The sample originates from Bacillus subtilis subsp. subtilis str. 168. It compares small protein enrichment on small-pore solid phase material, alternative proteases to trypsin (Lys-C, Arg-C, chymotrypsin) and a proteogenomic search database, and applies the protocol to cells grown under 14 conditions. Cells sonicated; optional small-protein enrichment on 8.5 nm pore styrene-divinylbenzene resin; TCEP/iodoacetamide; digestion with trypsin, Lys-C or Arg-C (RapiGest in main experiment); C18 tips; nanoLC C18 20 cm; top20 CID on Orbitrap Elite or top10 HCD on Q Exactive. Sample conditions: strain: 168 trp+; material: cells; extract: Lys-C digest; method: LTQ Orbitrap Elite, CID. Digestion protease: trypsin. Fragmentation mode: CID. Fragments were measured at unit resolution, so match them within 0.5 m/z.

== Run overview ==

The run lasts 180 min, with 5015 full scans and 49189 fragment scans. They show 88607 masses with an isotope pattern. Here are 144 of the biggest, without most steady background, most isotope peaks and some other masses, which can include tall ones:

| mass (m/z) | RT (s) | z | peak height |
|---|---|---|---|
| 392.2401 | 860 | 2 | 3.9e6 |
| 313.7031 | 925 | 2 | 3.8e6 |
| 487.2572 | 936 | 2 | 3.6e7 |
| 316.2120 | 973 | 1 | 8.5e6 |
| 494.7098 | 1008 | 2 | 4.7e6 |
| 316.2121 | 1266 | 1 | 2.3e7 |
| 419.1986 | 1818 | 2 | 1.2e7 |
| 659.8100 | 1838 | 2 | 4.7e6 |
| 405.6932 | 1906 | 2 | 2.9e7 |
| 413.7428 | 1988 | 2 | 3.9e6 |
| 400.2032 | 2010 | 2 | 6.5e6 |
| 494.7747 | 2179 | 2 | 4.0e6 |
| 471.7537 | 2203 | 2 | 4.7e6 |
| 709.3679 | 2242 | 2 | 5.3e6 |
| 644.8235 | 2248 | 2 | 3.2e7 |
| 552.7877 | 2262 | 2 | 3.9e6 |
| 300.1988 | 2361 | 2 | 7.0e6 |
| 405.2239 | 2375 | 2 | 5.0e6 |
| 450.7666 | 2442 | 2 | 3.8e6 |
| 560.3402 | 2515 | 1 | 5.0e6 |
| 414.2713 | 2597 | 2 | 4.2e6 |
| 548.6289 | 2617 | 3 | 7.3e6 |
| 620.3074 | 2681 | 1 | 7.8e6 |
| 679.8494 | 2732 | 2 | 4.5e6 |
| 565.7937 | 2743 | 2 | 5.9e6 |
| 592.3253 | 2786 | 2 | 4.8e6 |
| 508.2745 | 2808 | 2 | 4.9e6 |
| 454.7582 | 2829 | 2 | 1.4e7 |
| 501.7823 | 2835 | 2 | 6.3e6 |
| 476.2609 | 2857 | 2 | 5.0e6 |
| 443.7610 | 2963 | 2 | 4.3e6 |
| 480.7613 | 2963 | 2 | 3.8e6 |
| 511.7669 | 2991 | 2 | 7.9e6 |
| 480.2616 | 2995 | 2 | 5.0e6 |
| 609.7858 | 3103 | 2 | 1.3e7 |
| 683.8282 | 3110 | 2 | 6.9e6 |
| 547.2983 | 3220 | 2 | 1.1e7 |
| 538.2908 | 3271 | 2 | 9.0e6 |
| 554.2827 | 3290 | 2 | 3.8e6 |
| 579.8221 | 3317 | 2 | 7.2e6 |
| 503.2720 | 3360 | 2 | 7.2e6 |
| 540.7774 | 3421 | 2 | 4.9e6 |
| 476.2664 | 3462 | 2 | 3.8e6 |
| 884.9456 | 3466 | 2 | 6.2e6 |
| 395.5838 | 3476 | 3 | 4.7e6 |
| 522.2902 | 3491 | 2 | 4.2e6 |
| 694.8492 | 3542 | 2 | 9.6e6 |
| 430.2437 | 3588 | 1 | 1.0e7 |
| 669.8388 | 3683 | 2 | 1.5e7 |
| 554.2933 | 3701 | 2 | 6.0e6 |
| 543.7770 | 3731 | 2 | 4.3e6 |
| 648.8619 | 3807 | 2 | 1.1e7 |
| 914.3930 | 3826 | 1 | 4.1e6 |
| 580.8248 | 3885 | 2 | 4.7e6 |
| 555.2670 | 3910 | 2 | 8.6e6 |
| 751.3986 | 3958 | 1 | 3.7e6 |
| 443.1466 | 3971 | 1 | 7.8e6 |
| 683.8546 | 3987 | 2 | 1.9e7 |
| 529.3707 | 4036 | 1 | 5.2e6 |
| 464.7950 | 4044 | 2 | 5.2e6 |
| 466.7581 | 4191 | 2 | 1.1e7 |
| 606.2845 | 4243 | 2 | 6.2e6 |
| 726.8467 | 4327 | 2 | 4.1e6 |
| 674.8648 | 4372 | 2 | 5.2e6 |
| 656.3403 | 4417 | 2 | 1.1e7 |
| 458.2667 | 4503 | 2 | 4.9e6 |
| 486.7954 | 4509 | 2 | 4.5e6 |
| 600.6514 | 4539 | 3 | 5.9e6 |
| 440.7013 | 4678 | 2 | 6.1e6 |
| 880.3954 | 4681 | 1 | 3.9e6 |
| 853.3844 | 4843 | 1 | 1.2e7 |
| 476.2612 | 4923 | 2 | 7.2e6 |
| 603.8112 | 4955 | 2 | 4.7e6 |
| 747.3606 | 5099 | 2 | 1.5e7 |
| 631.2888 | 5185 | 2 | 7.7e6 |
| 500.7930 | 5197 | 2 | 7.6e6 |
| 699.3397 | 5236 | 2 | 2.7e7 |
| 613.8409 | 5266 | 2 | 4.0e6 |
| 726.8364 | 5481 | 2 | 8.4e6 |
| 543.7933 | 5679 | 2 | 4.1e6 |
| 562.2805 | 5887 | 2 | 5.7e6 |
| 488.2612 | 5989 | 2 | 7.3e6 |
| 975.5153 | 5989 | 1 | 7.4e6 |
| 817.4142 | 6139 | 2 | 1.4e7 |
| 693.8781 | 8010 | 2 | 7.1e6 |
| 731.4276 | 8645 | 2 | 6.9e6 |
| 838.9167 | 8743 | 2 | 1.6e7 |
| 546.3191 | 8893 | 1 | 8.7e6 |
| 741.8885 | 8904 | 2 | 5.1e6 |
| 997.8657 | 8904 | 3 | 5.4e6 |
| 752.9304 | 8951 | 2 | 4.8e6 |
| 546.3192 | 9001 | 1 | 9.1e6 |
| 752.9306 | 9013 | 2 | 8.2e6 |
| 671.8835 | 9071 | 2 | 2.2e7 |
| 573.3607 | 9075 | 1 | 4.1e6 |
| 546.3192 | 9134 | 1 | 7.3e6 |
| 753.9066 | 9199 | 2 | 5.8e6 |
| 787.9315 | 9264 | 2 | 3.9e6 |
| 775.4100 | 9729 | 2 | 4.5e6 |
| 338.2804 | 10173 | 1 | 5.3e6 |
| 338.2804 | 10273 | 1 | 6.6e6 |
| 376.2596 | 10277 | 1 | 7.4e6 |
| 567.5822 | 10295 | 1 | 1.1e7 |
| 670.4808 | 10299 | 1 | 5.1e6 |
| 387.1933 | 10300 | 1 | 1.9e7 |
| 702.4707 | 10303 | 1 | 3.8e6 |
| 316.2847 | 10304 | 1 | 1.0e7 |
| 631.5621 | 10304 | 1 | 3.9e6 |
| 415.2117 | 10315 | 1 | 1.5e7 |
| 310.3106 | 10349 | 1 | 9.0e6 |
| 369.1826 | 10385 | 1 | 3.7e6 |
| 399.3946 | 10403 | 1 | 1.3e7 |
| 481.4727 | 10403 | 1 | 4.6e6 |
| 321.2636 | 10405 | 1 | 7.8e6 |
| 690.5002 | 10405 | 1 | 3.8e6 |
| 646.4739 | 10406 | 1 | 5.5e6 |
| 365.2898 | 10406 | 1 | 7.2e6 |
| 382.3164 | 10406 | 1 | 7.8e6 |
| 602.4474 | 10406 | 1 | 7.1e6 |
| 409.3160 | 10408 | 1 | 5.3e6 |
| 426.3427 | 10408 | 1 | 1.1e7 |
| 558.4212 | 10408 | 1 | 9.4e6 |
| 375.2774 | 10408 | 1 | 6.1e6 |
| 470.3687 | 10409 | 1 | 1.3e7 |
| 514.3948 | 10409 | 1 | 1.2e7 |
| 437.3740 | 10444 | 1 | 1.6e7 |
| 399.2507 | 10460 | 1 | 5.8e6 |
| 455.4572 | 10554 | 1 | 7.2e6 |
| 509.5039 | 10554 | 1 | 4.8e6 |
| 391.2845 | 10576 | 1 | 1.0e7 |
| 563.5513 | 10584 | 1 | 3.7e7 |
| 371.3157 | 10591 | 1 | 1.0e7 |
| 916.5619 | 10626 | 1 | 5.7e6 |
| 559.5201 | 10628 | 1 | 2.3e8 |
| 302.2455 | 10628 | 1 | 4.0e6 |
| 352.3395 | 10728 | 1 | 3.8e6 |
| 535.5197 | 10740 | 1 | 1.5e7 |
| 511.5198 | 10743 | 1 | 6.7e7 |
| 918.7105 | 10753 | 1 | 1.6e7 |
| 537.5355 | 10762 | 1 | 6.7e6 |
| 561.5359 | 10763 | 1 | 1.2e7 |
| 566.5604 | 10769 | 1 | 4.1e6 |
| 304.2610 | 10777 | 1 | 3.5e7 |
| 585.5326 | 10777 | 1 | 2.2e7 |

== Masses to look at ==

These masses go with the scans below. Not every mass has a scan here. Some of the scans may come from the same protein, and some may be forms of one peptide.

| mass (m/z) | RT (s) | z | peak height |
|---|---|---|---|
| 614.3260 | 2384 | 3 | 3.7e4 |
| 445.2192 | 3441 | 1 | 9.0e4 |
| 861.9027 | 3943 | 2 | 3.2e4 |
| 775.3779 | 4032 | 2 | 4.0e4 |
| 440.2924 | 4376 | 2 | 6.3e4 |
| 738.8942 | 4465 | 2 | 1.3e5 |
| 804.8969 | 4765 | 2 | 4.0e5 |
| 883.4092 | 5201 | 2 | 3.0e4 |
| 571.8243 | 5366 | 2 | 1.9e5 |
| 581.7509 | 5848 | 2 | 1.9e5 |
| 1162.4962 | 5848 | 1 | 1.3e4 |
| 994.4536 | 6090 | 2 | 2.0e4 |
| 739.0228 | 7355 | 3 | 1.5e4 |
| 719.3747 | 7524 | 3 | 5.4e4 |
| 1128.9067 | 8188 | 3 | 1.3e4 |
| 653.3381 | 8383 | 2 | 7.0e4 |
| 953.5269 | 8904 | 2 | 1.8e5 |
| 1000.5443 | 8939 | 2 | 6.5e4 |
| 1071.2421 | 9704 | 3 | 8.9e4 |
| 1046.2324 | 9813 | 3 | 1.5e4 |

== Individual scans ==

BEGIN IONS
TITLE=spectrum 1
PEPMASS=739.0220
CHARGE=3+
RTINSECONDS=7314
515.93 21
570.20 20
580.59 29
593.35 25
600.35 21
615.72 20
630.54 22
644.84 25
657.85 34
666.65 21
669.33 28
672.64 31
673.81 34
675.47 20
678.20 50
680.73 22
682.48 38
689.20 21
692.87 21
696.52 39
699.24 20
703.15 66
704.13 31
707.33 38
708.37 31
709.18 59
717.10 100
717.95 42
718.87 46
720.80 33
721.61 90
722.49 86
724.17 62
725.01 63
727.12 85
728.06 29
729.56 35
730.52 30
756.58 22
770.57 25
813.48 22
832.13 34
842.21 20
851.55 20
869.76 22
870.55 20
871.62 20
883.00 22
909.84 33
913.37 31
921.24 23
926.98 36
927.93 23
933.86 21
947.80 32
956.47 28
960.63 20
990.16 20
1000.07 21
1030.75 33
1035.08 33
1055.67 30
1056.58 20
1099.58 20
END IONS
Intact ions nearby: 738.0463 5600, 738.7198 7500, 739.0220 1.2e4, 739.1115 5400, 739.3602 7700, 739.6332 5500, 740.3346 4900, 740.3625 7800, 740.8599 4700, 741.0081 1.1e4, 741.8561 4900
Explained peaks: no ion series assigned
Peptide candidates: unassigned

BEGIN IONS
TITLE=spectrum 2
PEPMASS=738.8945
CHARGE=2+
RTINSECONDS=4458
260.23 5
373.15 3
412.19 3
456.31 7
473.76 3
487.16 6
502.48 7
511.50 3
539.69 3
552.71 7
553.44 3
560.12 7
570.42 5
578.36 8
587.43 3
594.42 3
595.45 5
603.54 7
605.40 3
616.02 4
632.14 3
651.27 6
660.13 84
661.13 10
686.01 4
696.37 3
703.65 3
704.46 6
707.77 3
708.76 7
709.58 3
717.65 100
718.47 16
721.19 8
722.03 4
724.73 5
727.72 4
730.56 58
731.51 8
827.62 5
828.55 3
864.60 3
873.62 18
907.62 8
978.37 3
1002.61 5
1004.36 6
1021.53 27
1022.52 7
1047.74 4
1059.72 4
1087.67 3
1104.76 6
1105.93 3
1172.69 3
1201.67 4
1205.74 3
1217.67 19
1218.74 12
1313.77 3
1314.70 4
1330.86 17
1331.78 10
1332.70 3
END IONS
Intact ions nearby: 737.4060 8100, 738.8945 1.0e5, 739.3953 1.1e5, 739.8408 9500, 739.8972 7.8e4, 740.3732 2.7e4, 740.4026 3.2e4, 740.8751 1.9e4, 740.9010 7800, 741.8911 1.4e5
Explained peaks: 260.23 y(2) +LK, 456.31 y(4) +PV, 570.42 y(5) +N, 827.62 y(7) +TR, 1047.74 y(9) +GY, 1104.76 y(10) +G, 1205.74 y(11) +T, 603.54 y(11)++, 660.13 y(12)++ +L, 373.15 b(3) +[+43.0058]-DLT, 907.62 b(8), 1021.53 b(9) +N, 1217.67 b(11) +PV, 1330.86 b(12) +L, 1087.67 y(10)-NH3, 412.19 b(4)-H2O, 1313.77 b(12)-NH3, 828.55 y(7) M+1, 1022.52 b(9) M+1, 1105.93 y(10) M+1, 1218.74 b(11) M+1, 1331.78 b(12) M+1
Peptide candidates:
1. [+43.0058]-DLTGGYTRNPVLK (90%)

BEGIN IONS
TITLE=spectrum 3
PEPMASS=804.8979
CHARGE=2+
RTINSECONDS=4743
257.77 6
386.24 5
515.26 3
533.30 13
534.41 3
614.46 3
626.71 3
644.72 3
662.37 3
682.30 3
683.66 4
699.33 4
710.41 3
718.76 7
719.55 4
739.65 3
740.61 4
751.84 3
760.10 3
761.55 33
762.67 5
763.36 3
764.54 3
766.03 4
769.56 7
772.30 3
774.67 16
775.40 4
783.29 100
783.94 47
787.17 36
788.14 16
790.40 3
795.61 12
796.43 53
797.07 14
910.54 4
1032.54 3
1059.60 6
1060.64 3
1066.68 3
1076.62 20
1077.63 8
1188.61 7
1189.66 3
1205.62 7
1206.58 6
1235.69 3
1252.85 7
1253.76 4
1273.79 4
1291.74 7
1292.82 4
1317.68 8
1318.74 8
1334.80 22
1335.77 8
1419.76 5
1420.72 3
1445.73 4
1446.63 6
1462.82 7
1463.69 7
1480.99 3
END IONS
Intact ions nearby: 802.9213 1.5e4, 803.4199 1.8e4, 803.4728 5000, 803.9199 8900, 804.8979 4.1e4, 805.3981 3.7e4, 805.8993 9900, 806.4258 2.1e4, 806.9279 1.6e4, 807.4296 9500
Explained peaks: 533.30 y(4), 662.37 y(5) +E, 763.36 y(6) +T, 910.54 y(7) +F, 1066.68 y(8) +R, 1252.85 y(10) +GE, 683.66 y(11)++ +I, 699.33 b(6), 1076.62 b(9) +FTE, 1205.62 b(10) +E, 1334.80 b(11) +E, 1462.82 b(12) +Q, 1235.69 y(10)-NH3, 1059.60 b(9)-NH3, 1188.61 b(10)-NH3, 1317.68 b(11)-NH3, 1445.73 b(12)-NH3, 795.61 p-H2O++, 534.41 y(4) M+1, 1060.64 b(9)-NH3 M+1, 1077.63 b(9) M+1, 1189.66 b(10)-NH3 M+1, 1206.58 b(10) M+1, 1253.76 y(10) M+1, 1335.77 b(11) M+1, 1463.69 b(12) M+1
Peptide candidates:
1. [+43.0058]-SLIGERFTEEEQK (90%)

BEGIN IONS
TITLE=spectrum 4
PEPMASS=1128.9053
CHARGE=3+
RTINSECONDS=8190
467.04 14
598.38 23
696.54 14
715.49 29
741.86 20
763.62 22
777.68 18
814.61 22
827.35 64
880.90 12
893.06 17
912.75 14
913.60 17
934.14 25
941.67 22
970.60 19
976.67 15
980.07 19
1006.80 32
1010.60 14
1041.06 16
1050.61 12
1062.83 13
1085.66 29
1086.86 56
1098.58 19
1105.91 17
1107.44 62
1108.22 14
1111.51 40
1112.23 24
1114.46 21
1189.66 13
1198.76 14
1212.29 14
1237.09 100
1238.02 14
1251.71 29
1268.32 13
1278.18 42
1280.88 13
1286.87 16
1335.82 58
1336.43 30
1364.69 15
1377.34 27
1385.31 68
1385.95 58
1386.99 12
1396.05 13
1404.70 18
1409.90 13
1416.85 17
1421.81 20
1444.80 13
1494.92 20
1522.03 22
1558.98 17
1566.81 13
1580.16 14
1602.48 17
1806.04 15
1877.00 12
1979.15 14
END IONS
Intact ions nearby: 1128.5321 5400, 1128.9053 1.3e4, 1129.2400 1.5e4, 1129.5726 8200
Explained peaks: 827.35 y(16)++, 1006.80 y(20)++, 1086.86 y(21)++ +C[+57.0215], 1237.09 y(24)++ +NSV, 1335.82 y(26)++ +VV, 715.49 b(7), 814.61 b(8) +V, 913.60 b(9) +V, 598.38 b(6)-H2O, 1010.60 b(10)-NH3, 1114.46 b(22)++ or b(11)
Peptide candidates:
1. [+43.0058]-AEGTTLVVVNSVC[+57.0215]GC[+57.0215]AAGLARPAATQAVLQNDK (35%)

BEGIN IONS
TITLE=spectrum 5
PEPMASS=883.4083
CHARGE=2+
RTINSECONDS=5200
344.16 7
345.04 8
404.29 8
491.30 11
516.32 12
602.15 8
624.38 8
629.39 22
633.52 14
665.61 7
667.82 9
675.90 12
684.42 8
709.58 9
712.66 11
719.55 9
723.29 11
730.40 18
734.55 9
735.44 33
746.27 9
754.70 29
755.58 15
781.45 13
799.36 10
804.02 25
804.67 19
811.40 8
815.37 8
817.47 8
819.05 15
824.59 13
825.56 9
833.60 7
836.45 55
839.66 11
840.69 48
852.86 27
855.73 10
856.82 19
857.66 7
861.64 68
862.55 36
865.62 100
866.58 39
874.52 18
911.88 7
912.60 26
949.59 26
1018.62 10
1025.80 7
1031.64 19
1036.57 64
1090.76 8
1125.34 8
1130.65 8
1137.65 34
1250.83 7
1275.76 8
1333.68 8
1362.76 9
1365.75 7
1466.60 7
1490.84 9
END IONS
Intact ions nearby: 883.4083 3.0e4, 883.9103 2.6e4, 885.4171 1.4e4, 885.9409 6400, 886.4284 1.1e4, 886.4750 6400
Explained peaks: 404.29 y(3) +QEK, 491.30 y(4) +S, 735.44 y(6) +DE, 836.45 y(7) +T, 949.59 y(8) +L, 1036.57 y(9) +S, 1137.65 y(10) +T, 1250.83 y(11) +L, 1365.75 y(12) +D, 833.60 y(15)++ +AQT, 516.32 b(5), 629.39 b(6) +L, 730.40 b(7) +T, 817.47 b(8) +S, 1031.64 b(10) +LT, 1275.76 b(12) +DE, 1362.76 b(13) +S, 1490.84 b(14) +Q, 1018.62 y(9)-H2O, 824.59 y(15)-H2O++, 799.36 b(8)-H2O, 912.60 b(9)-H2O, 874.52 p-H2O++
Peptide candidates:
1. [+43.0058]-GAQTDLTSLTDESQEK (85%)

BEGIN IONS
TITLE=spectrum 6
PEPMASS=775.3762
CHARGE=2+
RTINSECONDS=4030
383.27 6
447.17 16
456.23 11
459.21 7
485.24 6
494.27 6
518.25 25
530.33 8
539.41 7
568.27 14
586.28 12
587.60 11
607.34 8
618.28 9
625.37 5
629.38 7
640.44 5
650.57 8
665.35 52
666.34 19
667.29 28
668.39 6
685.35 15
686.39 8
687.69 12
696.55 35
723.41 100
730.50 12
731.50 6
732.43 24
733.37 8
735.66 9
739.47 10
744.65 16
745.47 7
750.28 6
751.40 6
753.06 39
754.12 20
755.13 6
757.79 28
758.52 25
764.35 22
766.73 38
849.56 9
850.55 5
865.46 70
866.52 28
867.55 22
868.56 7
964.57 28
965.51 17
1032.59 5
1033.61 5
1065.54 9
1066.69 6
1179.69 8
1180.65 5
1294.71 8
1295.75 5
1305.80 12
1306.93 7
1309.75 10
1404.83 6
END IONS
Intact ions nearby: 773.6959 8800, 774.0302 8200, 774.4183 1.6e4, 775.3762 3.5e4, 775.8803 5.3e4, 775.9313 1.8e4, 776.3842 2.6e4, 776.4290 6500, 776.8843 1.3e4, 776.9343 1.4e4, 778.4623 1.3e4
Explained peaks: 447.17 y(4), 518.25 y(5) +A, 665.35 y(6) +F, 764.35 y(7) +V, 865.46 y(8) +T, 964.57 y(9) +V, 1065.54 y(10) +T, 1179.69 y(11) +N, 1294.71 y(12) +D, 696.55 y(13)++ +P, 485.24 b(4), 586.28 b(5) +T, 685.35 b(6) +V, 1032.59 b(9) +TVF, 568.27 b(5)-H2O, 667.29 b(6)-H2O, 766.73 p-H2O++, 666.34 y(6) M+1, 686.39 b(6) M+1, 866.52 y(8) M+1, 965.51 y(9) M+1, 1066.69 y(10) M+1, 1180.65 y(11) M+1, 1295.75 y(12) M+1
Peptide candidates:
1. [+57.0215]-TPDNTVTVFAGQDK (85%)

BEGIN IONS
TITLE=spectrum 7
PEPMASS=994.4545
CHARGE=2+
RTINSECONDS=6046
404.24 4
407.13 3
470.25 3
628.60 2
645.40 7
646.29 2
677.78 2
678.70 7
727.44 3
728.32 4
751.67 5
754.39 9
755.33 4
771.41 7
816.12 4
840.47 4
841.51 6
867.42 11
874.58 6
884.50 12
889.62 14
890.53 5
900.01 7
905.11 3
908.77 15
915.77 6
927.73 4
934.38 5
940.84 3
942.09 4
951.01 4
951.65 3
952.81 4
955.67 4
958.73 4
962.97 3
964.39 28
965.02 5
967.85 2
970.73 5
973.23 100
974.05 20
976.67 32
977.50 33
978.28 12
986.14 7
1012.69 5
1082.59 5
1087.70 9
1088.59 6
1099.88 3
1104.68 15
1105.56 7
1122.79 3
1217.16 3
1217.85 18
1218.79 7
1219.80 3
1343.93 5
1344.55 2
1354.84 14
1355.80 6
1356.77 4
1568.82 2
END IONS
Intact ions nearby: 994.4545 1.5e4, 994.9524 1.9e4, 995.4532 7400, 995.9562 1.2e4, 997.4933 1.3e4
Explained peaks: 404.24 y(3) +PC[+57.0215]K, 645.40 y(6) +GPS, 889.62 y(8) +PF, 976.67 y(9) +S, 1104.68 y(10) +Q, 1217.85 y(11) +L, 1354.84 y(12) +H, 751.67 y(13)++ +F, 816.12 y(14)++ +E, 908.77 y(16)++ +GQ, 771.41 b(6), 884.50 b(7) +L, 1012.69 b(8) +Q, 1087.70 y(10)-NH3, 470.25 b(4)-NH3, 754.39 b(6)-NH3, 867.42 b(7)-NH3, 1082.59 b(9)-NH3, 646.29 y(6) M+1, 755.33 b(6)-NH3 M+1, 890.53 y(8) M+1, 1088.59 y(10)-NH3 M+1, 1105.56 y(10) M+1, 1218.79 y(11) M+1, 1355.80 y(12) M+1
Peptide candidates:
1. [+43.0058]-EGQEFHLQSPFGPSPC[+57.0215]K (85%)

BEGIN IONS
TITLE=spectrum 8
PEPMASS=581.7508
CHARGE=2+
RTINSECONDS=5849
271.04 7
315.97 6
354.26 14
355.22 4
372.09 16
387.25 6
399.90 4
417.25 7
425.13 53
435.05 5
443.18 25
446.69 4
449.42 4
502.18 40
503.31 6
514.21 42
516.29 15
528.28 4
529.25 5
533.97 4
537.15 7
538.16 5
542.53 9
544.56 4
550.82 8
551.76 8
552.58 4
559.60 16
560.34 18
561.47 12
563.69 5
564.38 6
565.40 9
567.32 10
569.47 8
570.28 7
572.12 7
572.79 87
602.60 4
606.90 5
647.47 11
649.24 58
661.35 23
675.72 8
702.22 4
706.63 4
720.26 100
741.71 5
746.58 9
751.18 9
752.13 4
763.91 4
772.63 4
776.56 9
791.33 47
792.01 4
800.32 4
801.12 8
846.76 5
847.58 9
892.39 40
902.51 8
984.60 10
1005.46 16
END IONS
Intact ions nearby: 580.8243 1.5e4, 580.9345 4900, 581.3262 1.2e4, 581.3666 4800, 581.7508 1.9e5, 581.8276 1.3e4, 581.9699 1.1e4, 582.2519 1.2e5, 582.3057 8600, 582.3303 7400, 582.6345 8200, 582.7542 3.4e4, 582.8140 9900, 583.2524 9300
Explained peaks: 387.25 y(3) +AHC[+57.0215], 502.18 y(4) +D, 649.24 y(5) +F, 720.26 y(6) +A, 791.33 y(7) +A, 892.39 y(8) +T, 446.69 y(8)++, 1005.46 y(9) +L, 271.04 b(2) +[+43.0058]-NL, 372.09 b(3) +T, 443.18 b(4) +A, 514.21 b(5) +A, 661.35 b(6) +F, 984.60 b(9) +DAH, 702.22 y(6)-H2O, 354.26 b(3)-H2O, 425.13 b(4)-H2O, 572.79 p-H2O++
Peptide candidates:
1. [+43.0058]-NLTAAFDAHC[+57.0215] (90%)

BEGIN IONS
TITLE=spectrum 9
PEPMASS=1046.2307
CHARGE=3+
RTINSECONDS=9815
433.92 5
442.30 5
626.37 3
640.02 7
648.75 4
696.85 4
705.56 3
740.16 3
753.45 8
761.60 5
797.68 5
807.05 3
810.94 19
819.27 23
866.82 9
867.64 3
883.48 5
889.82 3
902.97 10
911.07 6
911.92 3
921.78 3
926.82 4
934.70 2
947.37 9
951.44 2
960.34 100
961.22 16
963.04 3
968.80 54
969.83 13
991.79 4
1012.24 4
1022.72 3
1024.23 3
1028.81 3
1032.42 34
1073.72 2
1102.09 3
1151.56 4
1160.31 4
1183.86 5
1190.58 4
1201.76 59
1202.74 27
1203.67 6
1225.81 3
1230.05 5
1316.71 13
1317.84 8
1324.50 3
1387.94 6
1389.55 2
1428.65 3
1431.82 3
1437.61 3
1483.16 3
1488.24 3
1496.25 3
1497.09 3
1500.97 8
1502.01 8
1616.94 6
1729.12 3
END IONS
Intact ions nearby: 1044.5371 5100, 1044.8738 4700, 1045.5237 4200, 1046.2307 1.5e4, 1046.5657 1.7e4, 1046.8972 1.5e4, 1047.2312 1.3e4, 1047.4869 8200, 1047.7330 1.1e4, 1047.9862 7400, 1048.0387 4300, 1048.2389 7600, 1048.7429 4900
Explained peaks: 934.70 y(8), 1201.76 y(11) +PIG, 1316.71 y(12) +D, 1387.94 y(13) +A, 1500.97 y(14) +L, 1729.12 y(16) +ID, 921.78 y(17)++ +L, 761.60 b(13)++, 819.27 b(14)++ +D, 968.80 b(17)++ +LAD, 1073.72 b(19)++ +PI, 1324.50 b(24)++, 866.82 b(15)-H2O++, 902.97 b(16)-NH3++, 1202.74 y(11) M+1, 1317.84 y(12) M+1, 1502.01 y(14) M+1
Peptide candidates:
1. [+43.0058]-RIRDIADAVELLIDLADPIGDSLETIEK (80%)

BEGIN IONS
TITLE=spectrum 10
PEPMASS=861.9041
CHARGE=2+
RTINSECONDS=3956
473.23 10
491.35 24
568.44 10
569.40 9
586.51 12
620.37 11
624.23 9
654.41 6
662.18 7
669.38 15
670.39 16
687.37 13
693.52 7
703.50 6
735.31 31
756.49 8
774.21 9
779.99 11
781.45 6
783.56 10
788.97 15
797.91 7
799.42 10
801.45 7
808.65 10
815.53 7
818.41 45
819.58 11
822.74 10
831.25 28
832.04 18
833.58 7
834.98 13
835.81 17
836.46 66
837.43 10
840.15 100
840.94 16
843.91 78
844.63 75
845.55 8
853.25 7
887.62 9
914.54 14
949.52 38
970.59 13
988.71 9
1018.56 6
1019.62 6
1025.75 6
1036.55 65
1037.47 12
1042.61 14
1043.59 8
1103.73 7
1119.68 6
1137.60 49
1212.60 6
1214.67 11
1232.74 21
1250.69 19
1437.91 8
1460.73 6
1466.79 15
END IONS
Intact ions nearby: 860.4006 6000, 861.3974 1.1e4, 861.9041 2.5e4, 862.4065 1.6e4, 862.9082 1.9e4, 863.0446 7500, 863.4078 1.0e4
Relative to scan 5, the neutral mass is about 43.01 Da lighter. The peaks in common include that scan's y(4), y(6), y(7), y(8), y(9), y(10), y(11) and y(15)++. Shifted by that mass: that scan's b(5) to 473.23, b(7) to 687.37, b(10) to 988.71.
Explained peaks: 491.35 y(4), 620.37 y(5) +E, 735.31 y(6) +D, 836.46 y(7) +T, 949.52 y(8) +L, 1036.55 y(9) +S, 1137.60 y(10) +T, 1250.69 y(11) +L, 1466.79 y(13) +TD, 797.91 y(14)++ +Q, 833.58 y(15)++ +A, 473.23 b(5), 687.37 b(7) +LT, 887.62 b(9) +SL, 988.71 b(10) +T, 1103.73 b(11) +D, 818.41 y(7)-H2O, 1018.56 y(9)-H2O, 1019.62 y(9)-NH3, 1119.68 y(10)-H2O, 568.44 b(6)-H2O, 669.38 b(7)-H2O, 670.39 b(7)-NH3, 756.49 b(8)-H2O, 970.59 b(10)-H2O, 1214.67 b(12)-H2O, 1232.74 b(12) or y(11)-H2O, 819.58 y(7)-H2O M+1, 837.43 y(7) M+1, 1037.47 y(9) M+1
Peptide candidates:
1. GAQTDLTSLTDESQEK (99%)

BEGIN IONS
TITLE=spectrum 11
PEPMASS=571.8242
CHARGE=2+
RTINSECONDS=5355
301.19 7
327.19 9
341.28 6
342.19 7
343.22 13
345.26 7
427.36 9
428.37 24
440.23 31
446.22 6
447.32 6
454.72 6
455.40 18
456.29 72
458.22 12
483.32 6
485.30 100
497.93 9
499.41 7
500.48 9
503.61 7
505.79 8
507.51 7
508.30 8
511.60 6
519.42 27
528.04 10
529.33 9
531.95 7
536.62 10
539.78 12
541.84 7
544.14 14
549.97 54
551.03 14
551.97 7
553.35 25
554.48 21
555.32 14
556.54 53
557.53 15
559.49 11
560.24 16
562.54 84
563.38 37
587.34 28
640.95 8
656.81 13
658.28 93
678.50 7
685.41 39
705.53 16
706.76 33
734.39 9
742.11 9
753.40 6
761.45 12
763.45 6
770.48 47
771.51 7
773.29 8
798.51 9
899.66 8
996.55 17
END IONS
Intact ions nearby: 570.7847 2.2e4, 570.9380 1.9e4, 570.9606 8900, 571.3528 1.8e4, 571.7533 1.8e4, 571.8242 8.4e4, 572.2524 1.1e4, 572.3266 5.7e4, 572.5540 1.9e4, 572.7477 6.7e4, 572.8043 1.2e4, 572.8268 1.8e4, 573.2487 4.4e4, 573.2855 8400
Explained peaks: 485.30 y(4), 556.54 y(5) +A, 685.41 y(6) +E, 343.22 y(6)++, 798.51 y(7) +L, 899.66 y(8) +T, 345.26 b(3) +[+43.0058]-SIT, 458.22 b(4) +L, 587.34 b(5) +E, 658.28 b(6) +A, 996.55 b(9) +PIQ, 327.19 b(3)-H2O, 440.23 b(4)-H2O, 562.54 p-H2O++, 557.53 y(5) M+1
Peptide candidates:
1. [+43.0058]-SITLEAPIQK (85%)

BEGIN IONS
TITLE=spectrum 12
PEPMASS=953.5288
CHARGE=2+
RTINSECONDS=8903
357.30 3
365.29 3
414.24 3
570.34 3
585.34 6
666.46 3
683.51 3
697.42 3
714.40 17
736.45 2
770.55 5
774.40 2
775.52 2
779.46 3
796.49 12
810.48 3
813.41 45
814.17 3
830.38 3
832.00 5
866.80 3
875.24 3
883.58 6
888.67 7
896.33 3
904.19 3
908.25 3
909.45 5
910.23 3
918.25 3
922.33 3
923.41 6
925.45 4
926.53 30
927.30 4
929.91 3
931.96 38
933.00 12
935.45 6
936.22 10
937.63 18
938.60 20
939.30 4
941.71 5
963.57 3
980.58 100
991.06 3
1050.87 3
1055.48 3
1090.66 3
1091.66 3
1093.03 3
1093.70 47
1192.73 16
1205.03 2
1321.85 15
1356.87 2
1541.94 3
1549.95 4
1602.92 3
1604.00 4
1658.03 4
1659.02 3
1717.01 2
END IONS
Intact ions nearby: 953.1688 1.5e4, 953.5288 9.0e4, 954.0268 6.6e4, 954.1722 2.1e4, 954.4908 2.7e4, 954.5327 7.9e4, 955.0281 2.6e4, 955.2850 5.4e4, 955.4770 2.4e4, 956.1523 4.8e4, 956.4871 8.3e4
Explained peaks: no ion series assigned
Peptide candidates: no confident match

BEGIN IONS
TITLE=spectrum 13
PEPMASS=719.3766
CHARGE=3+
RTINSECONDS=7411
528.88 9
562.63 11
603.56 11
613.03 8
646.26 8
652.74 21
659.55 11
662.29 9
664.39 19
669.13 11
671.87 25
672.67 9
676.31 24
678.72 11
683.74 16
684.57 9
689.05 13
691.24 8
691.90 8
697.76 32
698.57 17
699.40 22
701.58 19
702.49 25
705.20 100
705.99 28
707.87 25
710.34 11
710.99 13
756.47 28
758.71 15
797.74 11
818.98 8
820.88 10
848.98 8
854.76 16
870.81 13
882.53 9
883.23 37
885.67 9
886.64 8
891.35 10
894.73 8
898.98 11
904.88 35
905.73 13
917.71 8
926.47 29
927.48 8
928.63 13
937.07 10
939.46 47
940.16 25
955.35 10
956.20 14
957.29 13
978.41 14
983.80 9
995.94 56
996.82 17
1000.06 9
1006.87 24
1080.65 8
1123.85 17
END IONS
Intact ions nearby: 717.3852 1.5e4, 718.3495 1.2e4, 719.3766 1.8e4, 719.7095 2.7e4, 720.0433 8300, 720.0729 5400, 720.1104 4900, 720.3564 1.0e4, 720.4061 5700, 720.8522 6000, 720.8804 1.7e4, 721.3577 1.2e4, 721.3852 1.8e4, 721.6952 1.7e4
Explained peaks: 659.55 y(6), 756.47 y(7) +P, 904.88 y(16)++, 1006.87 y(18)++ +GF, 676.31 b(6), 939.46 b(9)-H2O
Peptide candidates:
1. [+43.0058]-TGFTLIHSGWKEPNEVIGK (75%)

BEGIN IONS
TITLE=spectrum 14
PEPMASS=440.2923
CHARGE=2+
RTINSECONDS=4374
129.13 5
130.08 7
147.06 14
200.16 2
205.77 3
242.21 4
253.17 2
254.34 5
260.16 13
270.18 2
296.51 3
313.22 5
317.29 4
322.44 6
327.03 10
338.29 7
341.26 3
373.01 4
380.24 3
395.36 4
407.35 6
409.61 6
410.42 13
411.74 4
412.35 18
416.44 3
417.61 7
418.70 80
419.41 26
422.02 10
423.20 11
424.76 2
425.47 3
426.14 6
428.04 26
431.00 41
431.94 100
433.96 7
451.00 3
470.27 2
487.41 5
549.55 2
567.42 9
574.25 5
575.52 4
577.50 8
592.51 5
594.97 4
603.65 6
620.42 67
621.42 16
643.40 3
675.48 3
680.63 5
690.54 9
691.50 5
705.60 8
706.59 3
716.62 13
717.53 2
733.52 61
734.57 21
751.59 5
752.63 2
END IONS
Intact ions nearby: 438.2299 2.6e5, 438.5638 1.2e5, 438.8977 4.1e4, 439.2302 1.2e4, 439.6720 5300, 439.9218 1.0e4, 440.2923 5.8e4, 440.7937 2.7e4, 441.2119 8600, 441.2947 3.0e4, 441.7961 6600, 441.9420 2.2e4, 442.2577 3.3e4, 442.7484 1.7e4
Explained peaks: 147.06 y(1) +K, 260.16 y(2) +L, 470.27 y(4) +PL, 567.42 y(5) +P, 200.16 b(1) +[+43.0058]-R, 313.22 b(2) +L, 410.42 b(3) +P, 620.42 b(5) +PL, 733.52 b(6) +L, 129.13 y(1)-H2O, 130.08 y(1)-NH3, 242.21 y(2)-H2O, 431.00 p-H2O++, 621.42 b(5) M+1, 734.57 b(6) M+1
Peptide candidates:
1. [+43.0058]-RLPPLLK (85%)

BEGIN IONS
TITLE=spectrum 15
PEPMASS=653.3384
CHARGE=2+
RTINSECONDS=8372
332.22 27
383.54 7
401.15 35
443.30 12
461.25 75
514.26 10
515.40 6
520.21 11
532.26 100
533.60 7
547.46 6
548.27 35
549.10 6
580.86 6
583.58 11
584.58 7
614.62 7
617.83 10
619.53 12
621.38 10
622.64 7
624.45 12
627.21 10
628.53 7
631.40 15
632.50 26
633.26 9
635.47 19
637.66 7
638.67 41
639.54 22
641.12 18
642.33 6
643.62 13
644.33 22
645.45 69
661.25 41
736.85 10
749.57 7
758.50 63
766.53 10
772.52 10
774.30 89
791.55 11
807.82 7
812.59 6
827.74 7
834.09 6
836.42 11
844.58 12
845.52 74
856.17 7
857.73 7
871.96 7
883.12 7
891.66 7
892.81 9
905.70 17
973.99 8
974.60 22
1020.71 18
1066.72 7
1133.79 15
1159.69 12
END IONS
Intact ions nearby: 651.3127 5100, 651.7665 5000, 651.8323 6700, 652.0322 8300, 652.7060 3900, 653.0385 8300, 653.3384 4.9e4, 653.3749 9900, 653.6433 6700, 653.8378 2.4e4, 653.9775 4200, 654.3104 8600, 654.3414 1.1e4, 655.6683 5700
Explained peaks: 332.22 y(3) +NAK, 461.25 y(4) +E, 532.26 y(5) +A, 645.45 y(6) +L, 758.50 y(7) +L, 905.70 y(8) +F, 1020.71 y(9) +D, 1133.79 y(10) +L, 401.15 b(3) +[+43.0058]-ELD, 548.27 b(4) +F, 661.25 b(5) +L, 774.30 b(6) +L, 845.52 b(7) +A, 974.60 b(8) +E, 1159.69 b(10) +NA, 443.30 y(4)-H2O, 514.26 y(5)-H2O, 628.53 y(6)-NH3, 520.21 a(4), 644.33 p-H2O++, 549.10 b(4) M+1
Peptide candidates:
1. [+43.0058]-ELDFLLAENAK (90%)

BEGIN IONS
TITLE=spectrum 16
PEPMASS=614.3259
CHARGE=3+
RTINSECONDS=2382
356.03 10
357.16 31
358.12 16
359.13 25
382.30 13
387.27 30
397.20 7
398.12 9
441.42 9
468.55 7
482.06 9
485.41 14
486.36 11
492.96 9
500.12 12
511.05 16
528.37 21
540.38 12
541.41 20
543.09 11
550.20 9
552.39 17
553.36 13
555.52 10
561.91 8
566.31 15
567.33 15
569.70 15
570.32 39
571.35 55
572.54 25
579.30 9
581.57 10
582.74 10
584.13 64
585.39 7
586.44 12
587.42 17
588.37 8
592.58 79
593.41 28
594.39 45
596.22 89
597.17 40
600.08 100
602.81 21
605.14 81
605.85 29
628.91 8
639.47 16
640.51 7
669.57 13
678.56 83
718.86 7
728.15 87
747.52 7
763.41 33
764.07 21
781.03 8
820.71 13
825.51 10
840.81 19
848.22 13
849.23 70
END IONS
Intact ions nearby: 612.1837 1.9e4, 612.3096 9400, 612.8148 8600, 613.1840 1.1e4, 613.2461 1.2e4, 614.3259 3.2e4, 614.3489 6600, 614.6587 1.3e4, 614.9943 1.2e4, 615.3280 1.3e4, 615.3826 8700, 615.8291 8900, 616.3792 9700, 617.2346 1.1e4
Explained peaks: 628.91 y(12)++, 678.56 y(13)++ +V, 728.15 y(14)++ +V, 763.41 y(15)++ +A, 820.71 y(16)++ +N, 849.23 y(17)++ +G, 387.27 b(4), 585.39 b(6) +VV, 747.52 b(15)++, 848.22 b(17)++ +SN, 718.86 y(14)-H2O++, 485.41 y(4) or y(10)-H2O++
Peptide candidates:
1. [+43.0058]-TGNAVVLRGSSSAIHSNK (55%)

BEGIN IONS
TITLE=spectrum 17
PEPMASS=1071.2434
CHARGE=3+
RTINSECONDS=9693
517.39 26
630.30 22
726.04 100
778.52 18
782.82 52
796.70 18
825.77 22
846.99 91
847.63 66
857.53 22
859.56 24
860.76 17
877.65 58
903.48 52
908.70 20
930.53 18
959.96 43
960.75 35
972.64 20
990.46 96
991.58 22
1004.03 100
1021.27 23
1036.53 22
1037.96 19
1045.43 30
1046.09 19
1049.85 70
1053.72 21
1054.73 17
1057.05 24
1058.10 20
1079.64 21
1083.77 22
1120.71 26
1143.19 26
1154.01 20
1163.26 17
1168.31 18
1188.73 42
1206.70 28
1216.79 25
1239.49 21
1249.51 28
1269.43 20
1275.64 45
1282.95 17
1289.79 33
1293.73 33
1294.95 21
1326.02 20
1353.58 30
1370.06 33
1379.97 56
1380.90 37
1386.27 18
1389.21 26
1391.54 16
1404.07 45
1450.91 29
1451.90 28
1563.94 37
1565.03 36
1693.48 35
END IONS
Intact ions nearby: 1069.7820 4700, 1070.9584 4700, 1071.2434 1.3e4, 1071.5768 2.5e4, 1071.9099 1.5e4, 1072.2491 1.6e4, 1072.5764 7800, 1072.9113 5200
Explained peaks: no ion series assigned
Peptide candidates: not identified

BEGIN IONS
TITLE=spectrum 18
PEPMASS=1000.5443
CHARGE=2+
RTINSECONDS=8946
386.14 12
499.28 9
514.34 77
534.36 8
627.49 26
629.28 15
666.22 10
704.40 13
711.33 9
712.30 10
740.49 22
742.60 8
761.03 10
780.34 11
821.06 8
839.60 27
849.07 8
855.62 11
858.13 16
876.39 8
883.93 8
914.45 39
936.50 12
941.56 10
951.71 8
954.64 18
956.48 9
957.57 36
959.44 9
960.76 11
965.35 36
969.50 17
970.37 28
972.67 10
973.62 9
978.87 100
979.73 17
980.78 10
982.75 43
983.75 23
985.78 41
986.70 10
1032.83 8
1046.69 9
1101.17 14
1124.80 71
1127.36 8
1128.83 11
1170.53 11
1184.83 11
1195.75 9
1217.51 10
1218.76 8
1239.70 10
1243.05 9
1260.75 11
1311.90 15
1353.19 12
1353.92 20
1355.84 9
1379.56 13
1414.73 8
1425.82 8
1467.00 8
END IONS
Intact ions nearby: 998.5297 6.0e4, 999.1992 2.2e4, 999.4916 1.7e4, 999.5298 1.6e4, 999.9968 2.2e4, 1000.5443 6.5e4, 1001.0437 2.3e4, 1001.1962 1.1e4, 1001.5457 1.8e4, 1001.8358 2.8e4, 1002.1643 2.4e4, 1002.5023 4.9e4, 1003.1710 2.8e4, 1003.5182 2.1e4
Explained peaks: 514.34 y(5), 627.49 y(6) +I, 740.49 y(7) +L, 839.60 y(8) +V, 954.64 y(9) +D, 1124.80 y(11) +GL, 1239.70 y(12) +D, 1353.92 y(13) +N, 1467.00 y(14) +L, 858.13 y(16)++ +FT, 914.45 y(17)++ +L, 534.36 b(4), 876.39 b(7) +LND, 1046.69 b(9) +GL, 1260.75 b(11) +DV, 1355.84 b(12)-H2O
Peptide candidates:
1. [+43.0058]-ELFTLNDGLDVLIPRGGK (85%)

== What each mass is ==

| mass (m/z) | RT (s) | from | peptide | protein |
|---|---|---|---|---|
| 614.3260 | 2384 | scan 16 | [+43.0058]-TGNAVVLRGSSSAIHSNK (uncertain) | proA, if the peptide is right |
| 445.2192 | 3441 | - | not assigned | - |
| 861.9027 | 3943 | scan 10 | GAQTDLTSLTDESQEK | sppA |
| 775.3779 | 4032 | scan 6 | [+57.0215]-TPDNTVTVFAGQDK | brxA |
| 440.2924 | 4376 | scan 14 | [+43.0058]-RLPPLLK | ecsA (or a close relative) |
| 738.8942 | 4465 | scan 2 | [+43.0058]-DLTGGYTRNPVLK | ecsA |
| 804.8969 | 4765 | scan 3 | [+43.0058]-SLIGERFTEEEQK | ykzF |
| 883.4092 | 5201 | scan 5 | [+43.0058]-GAQTDLTSLTDESQEK | sppA |
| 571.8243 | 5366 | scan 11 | [+43.0058]-SITLEAPIQK | yndB |
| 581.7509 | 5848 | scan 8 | [+43.0058]-NLTAAFDAHC[+57.0215] | brxA |
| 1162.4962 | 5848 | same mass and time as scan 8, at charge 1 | [+43.0058]-NLTAAFDAHC[+57.0215] | brxA |
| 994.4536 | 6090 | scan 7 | [+43.0058]-EGQEFHLQSPFGPSPC[+57.0215]K | yndB |
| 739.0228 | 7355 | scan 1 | not assigned | - |
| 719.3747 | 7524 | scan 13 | [+43.0058]-TGFTLIHSGWKEPNEVIGK (uncertain) | yndB, if the peptide is right |
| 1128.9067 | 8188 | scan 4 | [+43.0058]-AEGTTLVVVNSVC[+57.0215]GC[+57.0215]AAGLARPAATQAVLQNDK (only a guess) | brxA, if the peptide is right |
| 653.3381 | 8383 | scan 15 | [+43.0058]-ELDFLLAENAK | proA |
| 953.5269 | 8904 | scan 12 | not assigned | - |
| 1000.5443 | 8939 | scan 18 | [+43.0058]-ELFTLNDGLDVLIPRGGK | proA |
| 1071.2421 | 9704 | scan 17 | not assigned | - |
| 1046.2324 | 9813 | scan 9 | [+43.0058]-RIRDIADAVELLIDLADPIGDSLETIEK (uncertain) | proA, if the peptide is right |

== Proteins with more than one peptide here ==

- Scans 2 and 14: 2 peptides of ABC-type transporter ATP-binding protein EcsA (ecsA, P55339). These scans cover residues 8-20 and 114-120 of its 247 residues. 1 of the peptides could also come from a close relative.
- Scans 6 and 8: 2 peptides of Bacilliredoxin BrxA (brxA, P54170). These scans cover residues 74-87 and 135-144 of its 144 residues. Scan 4 may belong here too.
- Scans 7 and 11: 2 peptides of Uncharacterized protein YndB (yndB, O31806). These scans cover residues 15-24 and 48-64 of its 144 residues. Scan 13 may belong here too.
- Scans 15 and 18: 2 peptides of Gamma-glutamyl phosphate reductase (proA, P39821). These scans cover residues 40-50 and 188-205 of its 415 residues. Scans 9 and 16 may belong here too.